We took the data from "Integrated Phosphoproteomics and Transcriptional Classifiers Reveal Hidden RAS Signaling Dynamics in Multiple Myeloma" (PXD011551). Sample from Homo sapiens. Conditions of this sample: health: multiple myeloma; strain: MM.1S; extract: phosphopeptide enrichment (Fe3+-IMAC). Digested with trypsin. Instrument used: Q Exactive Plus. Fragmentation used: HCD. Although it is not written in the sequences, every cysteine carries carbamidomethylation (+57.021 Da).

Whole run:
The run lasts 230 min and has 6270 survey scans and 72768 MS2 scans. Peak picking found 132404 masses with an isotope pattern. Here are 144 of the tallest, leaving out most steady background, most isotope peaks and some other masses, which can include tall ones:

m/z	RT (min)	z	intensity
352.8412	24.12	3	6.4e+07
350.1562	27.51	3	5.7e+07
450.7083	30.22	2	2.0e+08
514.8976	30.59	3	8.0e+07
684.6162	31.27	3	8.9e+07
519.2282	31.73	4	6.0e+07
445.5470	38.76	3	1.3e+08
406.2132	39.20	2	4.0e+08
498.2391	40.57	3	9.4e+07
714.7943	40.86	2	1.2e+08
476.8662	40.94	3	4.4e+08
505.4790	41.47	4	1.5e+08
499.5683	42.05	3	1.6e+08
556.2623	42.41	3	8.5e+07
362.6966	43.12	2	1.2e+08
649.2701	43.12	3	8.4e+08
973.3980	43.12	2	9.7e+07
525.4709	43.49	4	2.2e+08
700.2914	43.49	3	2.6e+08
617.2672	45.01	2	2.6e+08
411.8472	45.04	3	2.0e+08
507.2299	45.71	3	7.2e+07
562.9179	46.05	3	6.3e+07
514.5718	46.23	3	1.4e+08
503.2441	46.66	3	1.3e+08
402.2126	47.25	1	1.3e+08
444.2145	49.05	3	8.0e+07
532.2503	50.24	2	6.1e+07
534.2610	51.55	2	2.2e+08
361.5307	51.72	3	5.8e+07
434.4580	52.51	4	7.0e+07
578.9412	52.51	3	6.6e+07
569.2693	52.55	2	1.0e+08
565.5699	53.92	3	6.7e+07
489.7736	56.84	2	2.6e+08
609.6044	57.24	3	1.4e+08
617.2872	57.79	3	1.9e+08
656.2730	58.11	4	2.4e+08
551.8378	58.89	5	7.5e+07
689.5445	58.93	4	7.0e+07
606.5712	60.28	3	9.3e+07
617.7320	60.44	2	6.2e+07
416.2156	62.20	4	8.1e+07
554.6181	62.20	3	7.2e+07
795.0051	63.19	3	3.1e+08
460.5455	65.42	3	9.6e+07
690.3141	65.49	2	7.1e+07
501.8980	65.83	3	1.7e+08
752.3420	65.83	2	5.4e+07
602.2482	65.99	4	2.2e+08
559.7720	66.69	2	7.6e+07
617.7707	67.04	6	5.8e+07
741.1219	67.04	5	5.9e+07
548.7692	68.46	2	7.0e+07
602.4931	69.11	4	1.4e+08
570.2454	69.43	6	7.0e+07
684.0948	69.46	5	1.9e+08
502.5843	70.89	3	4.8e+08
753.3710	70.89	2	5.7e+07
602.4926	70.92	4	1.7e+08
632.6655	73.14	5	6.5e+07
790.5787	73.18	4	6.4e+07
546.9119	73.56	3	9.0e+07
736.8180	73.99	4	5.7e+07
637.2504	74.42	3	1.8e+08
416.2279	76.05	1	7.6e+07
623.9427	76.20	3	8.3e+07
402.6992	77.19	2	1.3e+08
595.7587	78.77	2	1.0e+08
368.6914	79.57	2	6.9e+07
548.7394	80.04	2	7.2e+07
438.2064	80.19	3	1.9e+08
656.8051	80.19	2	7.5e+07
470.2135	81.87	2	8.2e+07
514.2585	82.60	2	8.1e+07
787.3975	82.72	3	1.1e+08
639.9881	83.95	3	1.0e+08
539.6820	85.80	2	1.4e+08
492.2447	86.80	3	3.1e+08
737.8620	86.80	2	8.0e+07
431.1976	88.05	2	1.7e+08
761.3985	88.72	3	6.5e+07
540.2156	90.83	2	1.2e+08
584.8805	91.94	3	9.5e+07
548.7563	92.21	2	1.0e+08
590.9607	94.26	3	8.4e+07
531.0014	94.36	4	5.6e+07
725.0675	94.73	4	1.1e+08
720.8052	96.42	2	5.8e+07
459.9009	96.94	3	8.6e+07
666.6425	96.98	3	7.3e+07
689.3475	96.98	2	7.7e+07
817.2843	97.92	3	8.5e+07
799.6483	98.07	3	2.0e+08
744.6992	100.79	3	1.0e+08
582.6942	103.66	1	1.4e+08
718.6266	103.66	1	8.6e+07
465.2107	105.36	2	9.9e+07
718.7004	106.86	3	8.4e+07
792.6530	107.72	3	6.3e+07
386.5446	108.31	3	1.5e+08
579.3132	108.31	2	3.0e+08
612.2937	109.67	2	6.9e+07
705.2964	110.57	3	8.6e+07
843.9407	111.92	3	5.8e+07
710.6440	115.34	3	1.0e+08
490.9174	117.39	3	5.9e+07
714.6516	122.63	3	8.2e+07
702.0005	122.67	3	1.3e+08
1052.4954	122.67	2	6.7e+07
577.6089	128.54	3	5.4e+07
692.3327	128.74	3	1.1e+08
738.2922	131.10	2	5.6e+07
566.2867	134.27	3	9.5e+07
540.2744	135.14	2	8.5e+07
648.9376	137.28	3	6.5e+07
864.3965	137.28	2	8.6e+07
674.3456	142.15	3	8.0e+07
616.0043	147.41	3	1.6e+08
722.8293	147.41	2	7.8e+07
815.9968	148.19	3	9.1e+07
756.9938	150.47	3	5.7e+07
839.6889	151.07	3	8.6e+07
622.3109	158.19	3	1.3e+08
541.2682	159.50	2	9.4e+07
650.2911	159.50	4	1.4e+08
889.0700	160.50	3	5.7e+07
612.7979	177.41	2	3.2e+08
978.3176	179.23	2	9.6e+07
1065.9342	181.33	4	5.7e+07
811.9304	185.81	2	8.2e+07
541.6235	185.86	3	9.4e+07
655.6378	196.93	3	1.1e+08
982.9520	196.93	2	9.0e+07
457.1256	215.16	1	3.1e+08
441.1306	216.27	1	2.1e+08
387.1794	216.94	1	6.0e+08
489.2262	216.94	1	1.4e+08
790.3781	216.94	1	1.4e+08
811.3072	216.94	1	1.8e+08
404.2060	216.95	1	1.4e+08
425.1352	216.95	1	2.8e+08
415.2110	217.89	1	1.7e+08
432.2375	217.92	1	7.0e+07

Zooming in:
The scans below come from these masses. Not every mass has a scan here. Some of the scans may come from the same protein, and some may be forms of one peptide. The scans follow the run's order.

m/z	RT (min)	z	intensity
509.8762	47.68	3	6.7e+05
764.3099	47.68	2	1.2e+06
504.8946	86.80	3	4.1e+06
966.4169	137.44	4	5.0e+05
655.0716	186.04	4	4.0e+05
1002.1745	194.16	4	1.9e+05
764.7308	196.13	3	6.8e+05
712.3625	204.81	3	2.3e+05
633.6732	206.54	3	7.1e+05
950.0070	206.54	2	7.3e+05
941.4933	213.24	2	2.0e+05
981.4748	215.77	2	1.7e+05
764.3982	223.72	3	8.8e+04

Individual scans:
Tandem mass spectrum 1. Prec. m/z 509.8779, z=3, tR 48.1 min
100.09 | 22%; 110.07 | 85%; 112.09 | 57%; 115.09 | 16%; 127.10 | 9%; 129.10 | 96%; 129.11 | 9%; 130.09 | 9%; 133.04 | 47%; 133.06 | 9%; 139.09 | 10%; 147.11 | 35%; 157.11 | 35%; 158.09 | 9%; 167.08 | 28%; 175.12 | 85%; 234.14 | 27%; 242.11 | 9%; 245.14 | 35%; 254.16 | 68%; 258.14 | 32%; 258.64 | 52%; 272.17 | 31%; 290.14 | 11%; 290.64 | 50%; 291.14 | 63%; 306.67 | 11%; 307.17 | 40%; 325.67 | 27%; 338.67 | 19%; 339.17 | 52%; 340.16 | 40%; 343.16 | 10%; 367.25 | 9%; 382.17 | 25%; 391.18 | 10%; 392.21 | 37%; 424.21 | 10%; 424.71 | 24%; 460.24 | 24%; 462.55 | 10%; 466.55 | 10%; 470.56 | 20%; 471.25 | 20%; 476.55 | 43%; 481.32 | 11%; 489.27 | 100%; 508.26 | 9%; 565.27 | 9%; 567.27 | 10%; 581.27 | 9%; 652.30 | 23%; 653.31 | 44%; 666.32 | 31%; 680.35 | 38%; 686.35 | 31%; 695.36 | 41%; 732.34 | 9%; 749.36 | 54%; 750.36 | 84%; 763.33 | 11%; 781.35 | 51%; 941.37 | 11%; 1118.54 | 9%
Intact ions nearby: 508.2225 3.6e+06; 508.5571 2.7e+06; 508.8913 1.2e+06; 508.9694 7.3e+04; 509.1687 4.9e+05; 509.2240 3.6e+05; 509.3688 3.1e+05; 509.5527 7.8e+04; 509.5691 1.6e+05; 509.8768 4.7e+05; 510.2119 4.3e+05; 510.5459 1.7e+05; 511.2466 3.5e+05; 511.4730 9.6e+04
Call: RPIS(ph)DDDCPSASK
How sure: confident
From: E3 ubiquitin-protein ligase UHRF2 (UHRF2, Q96PU4)
Annotated peaks: immonium R-NH3 (112.09); y1-H2O (129.10); a1 (129.11); y1-NH3 (130.09); immonium C(cam) (133.04); y1 (147.11); b3-H2O++ (175.12); y2 (234.14); y5++ (245.14); b2 (254.16); int. PSAS (343.16); b3 (367.25); b7-H3PO4++ (391.18); y4 (392.21); y5-H2O (471.25); y5 (489.27); b6-H3PO4 (666.32); b7-H3PO4 (781.35); b8-H3PO4 (941.37)

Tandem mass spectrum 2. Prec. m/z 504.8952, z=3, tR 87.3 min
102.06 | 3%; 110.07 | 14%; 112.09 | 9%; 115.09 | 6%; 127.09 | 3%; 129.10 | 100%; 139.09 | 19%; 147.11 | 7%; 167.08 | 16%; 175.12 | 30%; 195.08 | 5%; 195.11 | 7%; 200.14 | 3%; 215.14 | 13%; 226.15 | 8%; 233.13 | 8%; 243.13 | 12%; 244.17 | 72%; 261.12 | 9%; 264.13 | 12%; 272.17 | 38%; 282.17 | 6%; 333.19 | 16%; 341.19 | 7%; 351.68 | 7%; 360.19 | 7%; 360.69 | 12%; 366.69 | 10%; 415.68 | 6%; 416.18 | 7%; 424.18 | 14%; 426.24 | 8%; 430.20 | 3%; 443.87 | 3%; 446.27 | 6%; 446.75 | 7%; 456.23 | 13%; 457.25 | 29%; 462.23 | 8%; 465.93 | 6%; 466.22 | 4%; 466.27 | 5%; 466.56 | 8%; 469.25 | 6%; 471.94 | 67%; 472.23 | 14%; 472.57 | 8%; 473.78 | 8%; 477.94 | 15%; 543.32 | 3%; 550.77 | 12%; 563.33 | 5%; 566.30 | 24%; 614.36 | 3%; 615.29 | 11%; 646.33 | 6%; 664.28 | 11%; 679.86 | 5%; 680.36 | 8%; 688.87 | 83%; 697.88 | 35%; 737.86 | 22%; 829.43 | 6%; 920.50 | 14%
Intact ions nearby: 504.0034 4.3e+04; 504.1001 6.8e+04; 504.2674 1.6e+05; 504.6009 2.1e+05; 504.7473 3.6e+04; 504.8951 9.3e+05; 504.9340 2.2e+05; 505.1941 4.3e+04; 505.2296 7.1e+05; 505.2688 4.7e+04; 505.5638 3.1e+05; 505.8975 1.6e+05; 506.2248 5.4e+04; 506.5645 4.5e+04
Call: no peptide assigned

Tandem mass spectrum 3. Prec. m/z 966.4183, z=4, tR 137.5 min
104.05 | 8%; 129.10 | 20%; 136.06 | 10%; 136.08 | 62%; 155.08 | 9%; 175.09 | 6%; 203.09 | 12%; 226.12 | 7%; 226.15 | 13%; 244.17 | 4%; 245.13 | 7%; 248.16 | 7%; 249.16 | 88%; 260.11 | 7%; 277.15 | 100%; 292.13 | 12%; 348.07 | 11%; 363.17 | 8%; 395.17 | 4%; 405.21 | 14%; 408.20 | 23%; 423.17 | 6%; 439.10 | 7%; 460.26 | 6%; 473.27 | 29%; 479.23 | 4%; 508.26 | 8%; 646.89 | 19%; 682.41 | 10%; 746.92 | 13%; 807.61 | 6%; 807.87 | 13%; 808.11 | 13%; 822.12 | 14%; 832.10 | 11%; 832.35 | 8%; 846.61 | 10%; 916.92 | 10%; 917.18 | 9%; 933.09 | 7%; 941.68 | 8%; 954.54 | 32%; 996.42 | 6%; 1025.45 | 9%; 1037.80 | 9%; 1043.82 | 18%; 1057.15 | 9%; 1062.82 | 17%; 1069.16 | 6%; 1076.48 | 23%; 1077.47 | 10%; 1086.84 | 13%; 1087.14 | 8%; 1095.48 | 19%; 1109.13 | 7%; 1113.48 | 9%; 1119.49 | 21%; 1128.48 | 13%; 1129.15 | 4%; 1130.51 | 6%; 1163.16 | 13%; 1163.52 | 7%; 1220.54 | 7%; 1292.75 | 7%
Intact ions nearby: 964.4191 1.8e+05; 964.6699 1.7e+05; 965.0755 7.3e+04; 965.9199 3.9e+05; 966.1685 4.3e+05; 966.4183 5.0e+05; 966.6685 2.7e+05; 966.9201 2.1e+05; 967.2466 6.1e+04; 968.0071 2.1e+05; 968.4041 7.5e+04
Call: YLMAGPGS(ph)SSEEDEAS(ph)HSGGSGDEAPKLPQKQPQTK with an M+2 precursor
How sure: unlikely
Competing matches: YLMAGPGSS(ph)SEEDEAS(ph)HSGGSGDEAPKLPQKQPQTK with an M+2 precursor, unlikely; YLMAGPGSSS(ph)EEDEAS(ph)HSGGSGDEAPKLPQKQPQTK with an M+2 precursor, unlikely; YLMAGPGSSSEEDEAS(ph)HS(ph)GGSGDEAPKLPQKQPQTK with an M+2 precursor, unlikely
Localization is not certain.
From: DNA repair protein XRCC1 (XRCC1, P18887), if the peptide is right
Annotated peaks under the best match: immonium M (104.05); y1-H2O (129.10); immonium Y (136.08); int. GP (155.08); int. MA-CO (175.09); int. MA (203.09); int. PQ (226.12); int. PK (226.15); int. LM (245.13); y2 (248.16); a2 (249.16); int. MAG (260.11); b2 (277.15); b3 (408.20); y4 (473.27); b4 (479.23); y11++ (646.89); y12++ (682.41); y13++ (746.92); y8 (954.54); y31+++ (1109.13); y23-NH3++ (1220.54); y11 (1292.75)

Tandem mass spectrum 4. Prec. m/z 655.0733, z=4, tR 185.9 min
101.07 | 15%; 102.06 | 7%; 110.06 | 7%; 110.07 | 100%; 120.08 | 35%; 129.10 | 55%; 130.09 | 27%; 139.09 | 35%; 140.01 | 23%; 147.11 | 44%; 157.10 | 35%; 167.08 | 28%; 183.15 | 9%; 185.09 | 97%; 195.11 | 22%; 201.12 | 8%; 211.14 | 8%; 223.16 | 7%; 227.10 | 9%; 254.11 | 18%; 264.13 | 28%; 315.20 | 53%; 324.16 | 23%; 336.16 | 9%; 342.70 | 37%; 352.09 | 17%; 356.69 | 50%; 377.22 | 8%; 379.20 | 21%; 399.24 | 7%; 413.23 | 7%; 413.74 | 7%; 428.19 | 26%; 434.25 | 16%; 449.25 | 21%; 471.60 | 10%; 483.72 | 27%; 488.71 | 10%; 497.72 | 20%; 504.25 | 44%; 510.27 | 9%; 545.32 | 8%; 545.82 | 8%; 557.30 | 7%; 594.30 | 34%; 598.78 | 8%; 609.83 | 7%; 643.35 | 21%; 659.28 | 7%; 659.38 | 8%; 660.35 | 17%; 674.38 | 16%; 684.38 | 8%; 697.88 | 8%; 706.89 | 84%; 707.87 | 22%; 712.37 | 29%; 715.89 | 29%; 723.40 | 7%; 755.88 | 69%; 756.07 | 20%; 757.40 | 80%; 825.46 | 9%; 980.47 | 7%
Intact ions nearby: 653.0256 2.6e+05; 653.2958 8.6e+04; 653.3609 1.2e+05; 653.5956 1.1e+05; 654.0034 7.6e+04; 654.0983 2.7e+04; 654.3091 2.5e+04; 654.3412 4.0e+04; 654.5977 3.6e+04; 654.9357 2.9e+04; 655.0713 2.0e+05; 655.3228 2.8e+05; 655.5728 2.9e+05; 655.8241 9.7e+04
Call: SPS(ph)PPLPTHIPPEPPRT(ph)PPFPAK
How sure: possible
Competing matches: S(ph)PSPPLPTHIPPEPPRT(ph)PPFPAK, unlikely
Localization is not certain.
From: Phosphatase and actin regulator 4 (PHACTR4, Q8IZ21)
Annotated peaks under the best match: immonium E (102.06); immonium H (110.07); immonium F (120.08); y1-H2O (129.10); y1-NH3 (130.09); y1 (147.11); a2 (157.10); b2-H2O (167.08); int. PL-CO (183.15); b2 (185.09); int. PP (195.11); y2-NH3 (201.12); int. PL (211.14); int. PE (227.10); b3-H3PO4 (254.11); y3 (315.20); int. PPE (324.16); int. PTH (336.16); b3 (352.09); int. LPTH (449.25); b9-H2O++ (488.71); b9++ (497.72); y13+++ (504.25); int. PPFPA (510.27); y10-H3PO4++ (545.32); y10-H3PO4++ isotope (545.82); y10++ (594.30); y11-H3PO4++ (609.83); int. PPLPTH (643.35); b6 (659.28); int. PLPTHI (659.38); y13-H3PO4++ (706.89); y13++ (755.88); y20+++ (756.07)

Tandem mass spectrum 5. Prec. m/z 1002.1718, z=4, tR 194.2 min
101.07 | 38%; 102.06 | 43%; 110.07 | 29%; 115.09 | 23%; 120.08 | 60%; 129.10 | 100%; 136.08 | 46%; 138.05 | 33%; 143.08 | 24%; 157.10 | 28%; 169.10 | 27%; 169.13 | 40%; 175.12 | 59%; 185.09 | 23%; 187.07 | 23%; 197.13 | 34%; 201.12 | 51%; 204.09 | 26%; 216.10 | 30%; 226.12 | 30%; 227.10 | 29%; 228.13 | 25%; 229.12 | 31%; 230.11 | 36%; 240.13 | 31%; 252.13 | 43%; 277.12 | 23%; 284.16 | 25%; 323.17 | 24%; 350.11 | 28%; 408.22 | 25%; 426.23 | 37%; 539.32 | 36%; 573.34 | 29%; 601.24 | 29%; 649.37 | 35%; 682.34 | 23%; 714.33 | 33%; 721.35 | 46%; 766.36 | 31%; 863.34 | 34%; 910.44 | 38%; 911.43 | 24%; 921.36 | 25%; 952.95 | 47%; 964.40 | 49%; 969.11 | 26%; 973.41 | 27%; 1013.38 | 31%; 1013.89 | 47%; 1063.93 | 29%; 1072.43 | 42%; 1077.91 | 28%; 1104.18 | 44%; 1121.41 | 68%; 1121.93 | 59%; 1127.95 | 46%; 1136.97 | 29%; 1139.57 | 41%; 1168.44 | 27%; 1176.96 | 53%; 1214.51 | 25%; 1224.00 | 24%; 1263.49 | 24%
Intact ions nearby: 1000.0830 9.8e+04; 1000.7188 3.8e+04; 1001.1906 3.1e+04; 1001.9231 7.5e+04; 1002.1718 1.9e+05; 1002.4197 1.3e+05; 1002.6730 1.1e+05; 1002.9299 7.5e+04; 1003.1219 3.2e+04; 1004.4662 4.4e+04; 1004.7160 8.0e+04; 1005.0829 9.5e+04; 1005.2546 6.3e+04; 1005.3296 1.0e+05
Call: AASPVLQEDIDIEGVQSEGQDNGAEDS(ph)GDT(ph)EDELRR with an M+1 precursor
How sure: likely
Competing matches: AASPVLQEDIDIEGVQS(ph)EGQDNGAEDS(ph)GDTEDELRR with an M+1 precursor, unlikely
Localization is not certain.
From: DNA repair protein XRCC1 (XRCC1, P18887)
Annotated peaks under the best match: immonium Q (101.07); immonium E (102.06); a2 (115.09); b2 (143.08); y1 (175.12); b3 (230.11); int. SPV (284.16); b5-H2O (408.22); b5 (426.23); b6 (539.32); y4 (573.34); b7-H2O (649.37); int. PVLQED (682.34); y15-H3PO4++ (863.34); y18-H3PO4++ (1013.38); y18-H3PO4++ isotope (1013.89); y19-H3PO4++ (1077.91); y20-H3PO4++ (1121.41); b11 (1139.57); y23-H3PO4++ (1263.49)

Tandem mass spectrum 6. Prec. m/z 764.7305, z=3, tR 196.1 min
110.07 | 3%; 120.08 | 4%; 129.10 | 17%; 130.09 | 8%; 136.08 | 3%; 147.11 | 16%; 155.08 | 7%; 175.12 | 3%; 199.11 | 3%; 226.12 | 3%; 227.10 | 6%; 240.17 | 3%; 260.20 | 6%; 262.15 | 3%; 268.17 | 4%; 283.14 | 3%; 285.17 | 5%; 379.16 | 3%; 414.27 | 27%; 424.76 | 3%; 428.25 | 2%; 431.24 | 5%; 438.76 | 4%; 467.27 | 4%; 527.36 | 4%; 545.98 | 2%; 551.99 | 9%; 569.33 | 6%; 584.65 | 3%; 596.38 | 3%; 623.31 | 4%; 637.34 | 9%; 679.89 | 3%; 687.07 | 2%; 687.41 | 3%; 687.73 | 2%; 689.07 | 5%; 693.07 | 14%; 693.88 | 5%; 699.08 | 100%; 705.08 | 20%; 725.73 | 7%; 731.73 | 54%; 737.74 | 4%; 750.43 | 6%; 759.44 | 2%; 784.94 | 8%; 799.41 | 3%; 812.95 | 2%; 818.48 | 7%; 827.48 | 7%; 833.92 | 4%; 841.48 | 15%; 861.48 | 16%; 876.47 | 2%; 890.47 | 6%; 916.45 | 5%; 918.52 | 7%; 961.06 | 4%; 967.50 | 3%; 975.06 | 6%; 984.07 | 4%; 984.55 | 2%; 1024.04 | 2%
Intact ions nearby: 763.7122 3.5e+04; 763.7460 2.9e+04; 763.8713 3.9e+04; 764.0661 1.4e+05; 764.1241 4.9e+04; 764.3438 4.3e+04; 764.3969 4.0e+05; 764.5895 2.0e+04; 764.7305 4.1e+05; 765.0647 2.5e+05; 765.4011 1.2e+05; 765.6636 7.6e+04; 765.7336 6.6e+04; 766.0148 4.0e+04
Call: RRQQPPLGPSSS(ph)LLS(ph)LPGLK with an M+1 precursor
How sure: unlikely
Competing matches: RRQQPPLGPSS(ph)SLLS(ph)LPGLK with an M+1 precursor, unlikely; RRQQPPLGPS(ph)SSLLS(ph)LPGLK with an M+1 precursor, unlikely
Localization is not certain.
From: TBC1 domain family member 10B (TBC1D10B, Q4KMP7)
Annotated peaks under the best match: y1-H2O (129.10); y1-NH3 (130.09); y1 (147.11); y2 (260.20); int. PLG (268.17); b4++ (285.17); y4 (414.27); b7++ (438.76); b8++ (467.27); y5 (527.36); b4 (569.33); y6-H3PO4 (596.38); b12-H3PO4++ (637.34); b13-H3PO4++ (693.88); prec-H3PO4+++ (731.73); b14-H3PO4++ (750.43); b14++ (799.41); b15-H3PO4++ (833.92); b16-H3PO4++ (890.47); b18-H3PO4++ (967.50); b19-H3PO4++ (1024.04)

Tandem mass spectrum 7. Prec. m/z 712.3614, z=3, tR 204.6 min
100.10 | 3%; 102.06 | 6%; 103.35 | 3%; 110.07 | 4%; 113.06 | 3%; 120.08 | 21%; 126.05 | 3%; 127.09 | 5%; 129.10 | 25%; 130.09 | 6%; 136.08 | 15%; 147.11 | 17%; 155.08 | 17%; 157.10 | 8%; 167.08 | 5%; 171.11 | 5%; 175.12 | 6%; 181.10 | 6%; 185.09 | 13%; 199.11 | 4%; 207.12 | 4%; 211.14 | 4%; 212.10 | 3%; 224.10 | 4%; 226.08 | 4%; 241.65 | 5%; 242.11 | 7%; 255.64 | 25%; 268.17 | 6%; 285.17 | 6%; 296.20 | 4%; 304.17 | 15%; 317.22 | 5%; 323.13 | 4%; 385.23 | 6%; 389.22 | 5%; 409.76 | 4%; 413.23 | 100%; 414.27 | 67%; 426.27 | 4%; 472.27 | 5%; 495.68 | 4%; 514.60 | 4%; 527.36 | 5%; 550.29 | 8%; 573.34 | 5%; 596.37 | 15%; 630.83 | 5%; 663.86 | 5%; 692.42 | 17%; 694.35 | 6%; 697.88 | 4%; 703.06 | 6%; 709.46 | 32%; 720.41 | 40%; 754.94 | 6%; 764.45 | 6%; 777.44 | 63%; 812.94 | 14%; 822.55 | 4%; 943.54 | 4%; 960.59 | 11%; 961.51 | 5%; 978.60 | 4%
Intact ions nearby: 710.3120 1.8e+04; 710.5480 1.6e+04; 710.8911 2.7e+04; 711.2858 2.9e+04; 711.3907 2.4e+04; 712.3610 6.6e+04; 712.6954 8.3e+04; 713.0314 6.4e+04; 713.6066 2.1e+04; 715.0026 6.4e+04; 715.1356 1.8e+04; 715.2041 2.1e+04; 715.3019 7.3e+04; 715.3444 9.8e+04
Call: RQQPPLGPSS(ph)SLLS(ph)LPGLK
How sure: possible
Competing matches: RQQPPLGPSSS(ph)LLS(ph)LPGLK, unlikely; RQQPPLGPS(ph)SSLLS(ph)LPGLK, unlikely
Localization is not certain.
From: TBC1 domain family member 10B (TBC1D10B, Q4KMP7)
Annotated peaks under the best match: int. GP-CO (127.09); y1-H2O (129.10); y1-NH3 (130.09); y1 (147.11); int. GP (155.08); int. PS-CO (157.10); int. PS-H2O (167.08); int. LG (171.11); int. PS (185.09); b3++ (207.12); int. PL (211.14); int. GPS-H2O (224.10); int. GPS (242.11); b4++ (255.64); int. PLG (268.17); b2 (285.17); b5++ (304.17); y3 (317.22); a3 (385.23); b7++ (389.22); b3 (413.23); y4 (414.27); y5 (527.36); y6-H3PO4 (596.37); y12-H3PO4++ (630.83); a6 (692.42); y6 (694.35); y7-H3PO4 (709.46); b6 (720.41); b7 (777.44); y16-H3PO4++ (812.94)

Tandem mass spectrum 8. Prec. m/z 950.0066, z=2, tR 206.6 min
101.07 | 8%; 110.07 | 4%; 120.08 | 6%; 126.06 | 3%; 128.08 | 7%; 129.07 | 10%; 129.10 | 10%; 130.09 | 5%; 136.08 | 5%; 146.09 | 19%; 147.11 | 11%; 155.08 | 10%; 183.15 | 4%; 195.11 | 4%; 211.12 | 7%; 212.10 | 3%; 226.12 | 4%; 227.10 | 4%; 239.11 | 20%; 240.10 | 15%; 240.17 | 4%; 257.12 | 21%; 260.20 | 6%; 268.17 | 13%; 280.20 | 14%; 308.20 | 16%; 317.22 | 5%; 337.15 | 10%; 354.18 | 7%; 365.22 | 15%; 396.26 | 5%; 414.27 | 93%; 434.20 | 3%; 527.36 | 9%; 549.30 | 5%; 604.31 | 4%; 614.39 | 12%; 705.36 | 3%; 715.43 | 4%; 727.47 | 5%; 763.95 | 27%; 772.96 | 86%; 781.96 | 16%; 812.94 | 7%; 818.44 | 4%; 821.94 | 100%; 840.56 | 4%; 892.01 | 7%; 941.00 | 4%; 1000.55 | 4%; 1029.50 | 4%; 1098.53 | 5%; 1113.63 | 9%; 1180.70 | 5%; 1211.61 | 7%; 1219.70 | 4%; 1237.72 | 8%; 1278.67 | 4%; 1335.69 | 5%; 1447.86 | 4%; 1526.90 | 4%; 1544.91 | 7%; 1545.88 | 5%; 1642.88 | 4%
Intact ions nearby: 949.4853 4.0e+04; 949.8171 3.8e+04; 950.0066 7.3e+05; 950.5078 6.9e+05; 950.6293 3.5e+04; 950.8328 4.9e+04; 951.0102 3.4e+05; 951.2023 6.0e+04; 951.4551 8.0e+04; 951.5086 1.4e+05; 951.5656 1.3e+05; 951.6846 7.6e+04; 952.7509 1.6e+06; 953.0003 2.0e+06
Call: QQPPLGPSSS(ph)LLSLPGLK
How sure: possible
Competing matches: QQPPLGPSS(ph)SLLSLPGLK, possible; QQPPLGPS(ph)SSLLSLPGLK, unlikely
Localization is not certain.
From: TBC1 domain family member 10B (TBC1D10B, Q4KMP7)
Annotated peaks under the best match: a1 (101.07); y1-H2O (129.10); y1-NH3 (130.09); y1 (147.11); int. GP (155.08); int. PP (195.11); int. QP (226.12); b2-H2O (239.11); b2-NH3 (240.10); b2 (257.12); y2 (260.20); int. PLG (268.17); int. PPL (308.20); y3 (317.22); b3-NH3 (337.15); b3 (354.18); int. PPLG (365.22); y4-H2O (396.26); y4 (414.27); b4-NH3 (434.20); y5 (527.36); int. PPLGPS (549.30); b6-NH3 (604.31); y6 (614.39); y7 (727.47); y16-H3PO4++ (772.96); y16-H2O++ (812.94); y16++ (821.94); y8 (840.56); prec-H2O++ (941.00); y12-H3PO4 (1180.70); y13-H3PO4 (1237.72); y12 (1278.67); y13 (1335.69); y15-H3PO4 (1447.86); y16-H3PO4 (1544.91); y16 (1642.88)

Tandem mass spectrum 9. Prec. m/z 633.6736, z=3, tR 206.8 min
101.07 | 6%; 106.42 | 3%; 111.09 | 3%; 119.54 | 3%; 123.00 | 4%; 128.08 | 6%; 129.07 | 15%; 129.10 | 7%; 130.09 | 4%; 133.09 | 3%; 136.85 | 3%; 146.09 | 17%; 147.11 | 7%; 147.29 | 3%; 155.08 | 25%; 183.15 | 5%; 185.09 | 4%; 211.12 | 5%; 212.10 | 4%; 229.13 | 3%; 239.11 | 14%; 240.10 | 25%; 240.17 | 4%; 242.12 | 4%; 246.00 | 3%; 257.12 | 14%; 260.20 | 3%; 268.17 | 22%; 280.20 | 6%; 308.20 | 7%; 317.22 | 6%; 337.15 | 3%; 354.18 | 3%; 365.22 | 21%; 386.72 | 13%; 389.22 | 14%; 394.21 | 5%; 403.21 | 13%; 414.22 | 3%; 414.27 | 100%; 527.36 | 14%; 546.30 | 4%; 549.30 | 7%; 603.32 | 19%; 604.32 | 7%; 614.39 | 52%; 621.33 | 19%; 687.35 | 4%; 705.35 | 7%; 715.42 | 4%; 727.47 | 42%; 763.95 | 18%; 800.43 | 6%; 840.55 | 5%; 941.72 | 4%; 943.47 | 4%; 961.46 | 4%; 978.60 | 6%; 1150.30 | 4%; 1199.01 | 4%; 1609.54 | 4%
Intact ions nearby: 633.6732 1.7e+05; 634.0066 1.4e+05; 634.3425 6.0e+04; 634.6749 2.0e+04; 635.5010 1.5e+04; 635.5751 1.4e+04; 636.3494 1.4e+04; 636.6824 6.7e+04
Call: QQPPLGPS(ph)SSLLSLPGLK
How sure: possible
Competing matches: QQPPLGPSS(ph)SLLSLPGLK, unlikely; QQPPLGPSSS(ph)LLSLPGLK, unlikely
Localization is not certain.
From: TBC1 domain family member 10B (TBC1D10B, Q4KMP7)
Annotated peaks under the best match: a1 (101.07); y1-H2O (129.10); y1-NH3 (130.09); y1 (147.11); int. GP (155.08); a2 (229.13); b2-H2O (239.11); b2-NH3 (240.10); b2 (257.12); y2 (260.20); int. PLG (268.17); int. PPL (308.20); y3 (317.22); b3-NH3 (337.15); b3 (354.18); int. PPLG (365.22); y4 (414.27); y5 (527.36); b5-H2O (546.30); b6-H2O (603.32); y6 (614.39); b6 (621.33); y7 (727.47); y8 (840.55)

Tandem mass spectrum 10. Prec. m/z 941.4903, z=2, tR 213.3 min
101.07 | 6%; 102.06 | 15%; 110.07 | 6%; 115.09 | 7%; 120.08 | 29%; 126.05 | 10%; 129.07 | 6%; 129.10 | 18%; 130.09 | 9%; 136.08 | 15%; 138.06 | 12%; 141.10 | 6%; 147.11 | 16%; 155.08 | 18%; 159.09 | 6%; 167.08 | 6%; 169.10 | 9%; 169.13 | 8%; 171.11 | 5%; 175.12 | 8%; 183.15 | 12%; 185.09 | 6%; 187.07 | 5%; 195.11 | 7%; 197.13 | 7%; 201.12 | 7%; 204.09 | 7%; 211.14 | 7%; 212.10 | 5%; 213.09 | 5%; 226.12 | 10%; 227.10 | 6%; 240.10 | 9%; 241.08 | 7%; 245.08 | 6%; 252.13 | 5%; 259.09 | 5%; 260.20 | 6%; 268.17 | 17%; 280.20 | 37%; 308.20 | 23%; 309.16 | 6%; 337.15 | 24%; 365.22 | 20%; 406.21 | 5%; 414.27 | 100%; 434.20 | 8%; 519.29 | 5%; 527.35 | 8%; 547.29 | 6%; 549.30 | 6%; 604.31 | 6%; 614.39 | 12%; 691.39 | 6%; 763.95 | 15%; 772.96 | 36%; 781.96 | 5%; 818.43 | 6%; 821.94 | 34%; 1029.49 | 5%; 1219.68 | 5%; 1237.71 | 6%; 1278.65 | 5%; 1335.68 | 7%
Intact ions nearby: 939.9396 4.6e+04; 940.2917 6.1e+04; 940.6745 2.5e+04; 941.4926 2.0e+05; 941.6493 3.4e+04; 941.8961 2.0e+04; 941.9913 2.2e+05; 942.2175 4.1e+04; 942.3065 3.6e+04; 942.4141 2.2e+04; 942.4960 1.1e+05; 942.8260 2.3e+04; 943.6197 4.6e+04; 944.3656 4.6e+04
Call: (pyro)-QQPPLGPSSS(ph)LLSLPGLK
How sure: unlikely
Competing matches: (pyro)-QQPPLGPSS(ph)SLLSLPGLK, unlikely; (pyro)-QQPPLGPS(ph)SSLLSLPGLK, unlikely
Localization is not certain.
From: TBC1 domain family member 10B (TBC1D10B, Q4KMP7)
Annotated peaks under the best match: immonium Q (101.07); y1-H2O (129.10); y1-NH3 (130.09); y1 (147.11); int. GP (155.08); int. PS-H2O (167.08); int. LG (171.11); int. PL-CO (183.15); int. PS (185.09); int. PP (195.11); int. LS (201.12); int. PL (211.14); a2 (212.10); int. QP (226.12); b2 (240.10); y2 (260.20); int. PLG (268.17); int. PPL (308.20); a3 (309.16); b3 (337.15); int. PPLG (365.22); a4 (406.21); y4 (414.27); b4 (434.20); a5 (519.29); y5 (527.35); b5 (547.29); int. PPLGPS (549.30); b6 (604.31); y6 (614.39); y16-H3PO4++ (772.96); y16++ (821.94); y13-H3PO4 (1237.71); y13 (1335.68)

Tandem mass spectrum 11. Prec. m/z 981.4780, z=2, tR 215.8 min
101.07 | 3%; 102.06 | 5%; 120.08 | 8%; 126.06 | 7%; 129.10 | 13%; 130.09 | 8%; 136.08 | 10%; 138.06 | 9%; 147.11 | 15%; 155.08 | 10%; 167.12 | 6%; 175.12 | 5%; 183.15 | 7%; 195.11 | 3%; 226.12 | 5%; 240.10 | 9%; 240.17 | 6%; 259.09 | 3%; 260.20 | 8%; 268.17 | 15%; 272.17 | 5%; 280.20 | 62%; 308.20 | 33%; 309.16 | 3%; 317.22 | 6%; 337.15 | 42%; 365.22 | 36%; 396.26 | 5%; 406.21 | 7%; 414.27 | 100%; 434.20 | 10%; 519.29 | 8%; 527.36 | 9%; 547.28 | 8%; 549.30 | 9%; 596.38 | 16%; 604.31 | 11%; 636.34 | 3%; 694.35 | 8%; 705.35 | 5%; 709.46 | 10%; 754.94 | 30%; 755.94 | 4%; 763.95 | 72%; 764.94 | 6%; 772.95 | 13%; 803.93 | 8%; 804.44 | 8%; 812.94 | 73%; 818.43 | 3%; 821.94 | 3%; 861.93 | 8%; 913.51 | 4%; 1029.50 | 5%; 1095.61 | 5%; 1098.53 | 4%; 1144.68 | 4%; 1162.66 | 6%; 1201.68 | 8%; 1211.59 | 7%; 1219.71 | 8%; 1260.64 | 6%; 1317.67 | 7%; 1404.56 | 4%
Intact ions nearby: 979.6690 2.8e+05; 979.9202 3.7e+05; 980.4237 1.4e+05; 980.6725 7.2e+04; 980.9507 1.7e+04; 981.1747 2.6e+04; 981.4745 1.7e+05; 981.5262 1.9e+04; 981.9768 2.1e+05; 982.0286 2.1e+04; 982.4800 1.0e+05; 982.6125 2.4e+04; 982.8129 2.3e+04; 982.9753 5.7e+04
Call: (pyro)-QQPPLGPS(ph)SSLLS(ph)LPGLK
How sure: possible
Competing matches: (pyro)-QQPPLGPSSS(ph)LLS(ph)LPGLK, unlikely; (pyro)-QQPPLGPSS(ph)SLLS(ph)LPGLK, unlikely
Localization is not certain.
From: TBC1 domain family member 10B (TBC1D10B, Q4KMP7)
Annotated peaks under the best match: immonium Q (101.07); y1-H2O (129.10); y1-NH3 (130.09); y1 (147.11); int. GP (155.08); int. PP-CO (167.12); int. PP (195.11); int. QP (226.12); b2 (240.10); y2 (260.20); int. PLG (268.17); int. PPL (308.20); a3 (309.16); y3 (317.22); b3 (337.15); int. PPLG (365.22); y4-H2O (396.26); a4 (406.21); y4 (414.27); b4 (434.20); a5 (519.29); y5 (527.36); b5 (547.28); y6-H3PO4 (596.38); b6 (604.31); y6 (694.35); y7-H3PO4 (709.46); y16-H3PO4++ (812.94); y16++ (861.93)

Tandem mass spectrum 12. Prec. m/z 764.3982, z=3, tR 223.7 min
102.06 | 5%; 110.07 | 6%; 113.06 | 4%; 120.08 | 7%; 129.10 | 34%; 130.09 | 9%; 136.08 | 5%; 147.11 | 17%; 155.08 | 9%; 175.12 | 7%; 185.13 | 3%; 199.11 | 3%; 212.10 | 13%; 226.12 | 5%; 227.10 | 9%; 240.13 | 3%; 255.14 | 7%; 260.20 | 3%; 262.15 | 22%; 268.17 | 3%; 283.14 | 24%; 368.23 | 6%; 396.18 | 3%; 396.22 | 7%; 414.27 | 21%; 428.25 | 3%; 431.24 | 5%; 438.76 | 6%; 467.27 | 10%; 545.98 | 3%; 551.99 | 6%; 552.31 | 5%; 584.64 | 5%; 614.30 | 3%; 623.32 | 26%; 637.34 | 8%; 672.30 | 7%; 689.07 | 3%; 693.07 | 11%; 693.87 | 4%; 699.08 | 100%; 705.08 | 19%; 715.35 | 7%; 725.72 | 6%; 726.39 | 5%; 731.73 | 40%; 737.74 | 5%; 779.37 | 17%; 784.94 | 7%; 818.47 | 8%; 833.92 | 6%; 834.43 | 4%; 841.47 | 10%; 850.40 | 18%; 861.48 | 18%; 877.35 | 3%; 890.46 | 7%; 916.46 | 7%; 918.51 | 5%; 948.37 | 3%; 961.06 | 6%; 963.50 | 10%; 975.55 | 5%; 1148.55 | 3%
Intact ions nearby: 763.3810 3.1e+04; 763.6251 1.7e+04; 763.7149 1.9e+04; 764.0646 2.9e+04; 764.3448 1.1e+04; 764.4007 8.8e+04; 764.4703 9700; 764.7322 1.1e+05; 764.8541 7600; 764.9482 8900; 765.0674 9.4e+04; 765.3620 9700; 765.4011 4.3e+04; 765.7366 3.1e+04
Call: RRQQPPLGPSSS(ph)LLS(ph)LPGLK
How sure: unlikely
Competing matches: RRQQPPLGPS(ph)SSLLS(ph)LPGLK, unlikely; RRQQPPLGPSS(ph)SLLS(ph)LPGLK, unlikely
Localization is not certain.
From: TBC1 domain family member 10B (TBC1D10B, Q4KMP7), if the peptide is right
Annotated peaks under the best match: y1-H2O (129.10); y1-NH3 (130.09); y1 (147.11); y2 (260.20); y4 (414.27); b7++ (438.76); b8++ (467.27); b12-H3PO4++ (637.34); prec-H3PO4+++ (731.73)

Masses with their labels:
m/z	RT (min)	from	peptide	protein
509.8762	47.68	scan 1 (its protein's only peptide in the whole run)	RPIS(ph)DDDCPSASK	UHRF2 (rests on one peptide)
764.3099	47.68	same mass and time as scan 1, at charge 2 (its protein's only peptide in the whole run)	RPIS(ph)DDDCPSASK	UHRF2 (rests on one peptide)
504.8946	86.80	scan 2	not assigned	-
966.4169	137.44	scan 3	YLMAGPGS(ph)SSEEDEAS(ph)HSGGSGDEAPKLPQKQPQTK with an M+2 precursor (only a guess)	XRCC1, if the peptide is right
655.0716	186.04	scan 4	SPS(ph)PPLPTHIPPEPPRT(ph)PPFPAK (site uncertain)	PHACTR4
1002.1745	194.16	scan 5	AASPVLQEDIDIEGVQSEGQDNGAEDS(ph)GDT(ph)EDELRR with an M+1 precursor (site uncertain)	XRCC1
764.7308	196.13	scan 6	RRQQPPLGPSSS(ph)LLS(ph)LPGLK with an M+1 precursor (site uncertain)	TBC1D10B
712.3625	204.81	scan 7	RQQPPLGPSS(ph)SLLS(ph)LPGLK (site uncertain)	TBC1D10B
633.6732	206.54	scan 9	QQPPLGPS(ph)SSLLSLPGLK (site uncertain)	TBC1D10B
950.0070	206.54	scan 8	QQPPLGPSSS(ph)LLSLPGLK (site uncertain)	TBC1D10B
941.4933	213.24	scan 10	(pyro)-QQPPLGPSSS(ph)LLSLPGLK (site uncertain)	TBC1D10B
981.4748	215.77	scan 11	(pyro)-QQPPLGPS(ph)SSLLS(ph)LPGLK (site uncertain)	TBC1D10B
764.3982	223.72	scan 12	RRQQPPLGPSSS(ph)LLS(ph)LPGLK (only a guess)	TBC1D10B, if the peptide is right

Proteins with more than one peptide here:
- Scans 6, 7, 8, 9, 10 and 11: 3 peptides of TBC1 domain family member 10B (TBC1D10B, Q4KMP7). These scans cover residues 647-666 of its 808 residues. Scan 12 may belong here too.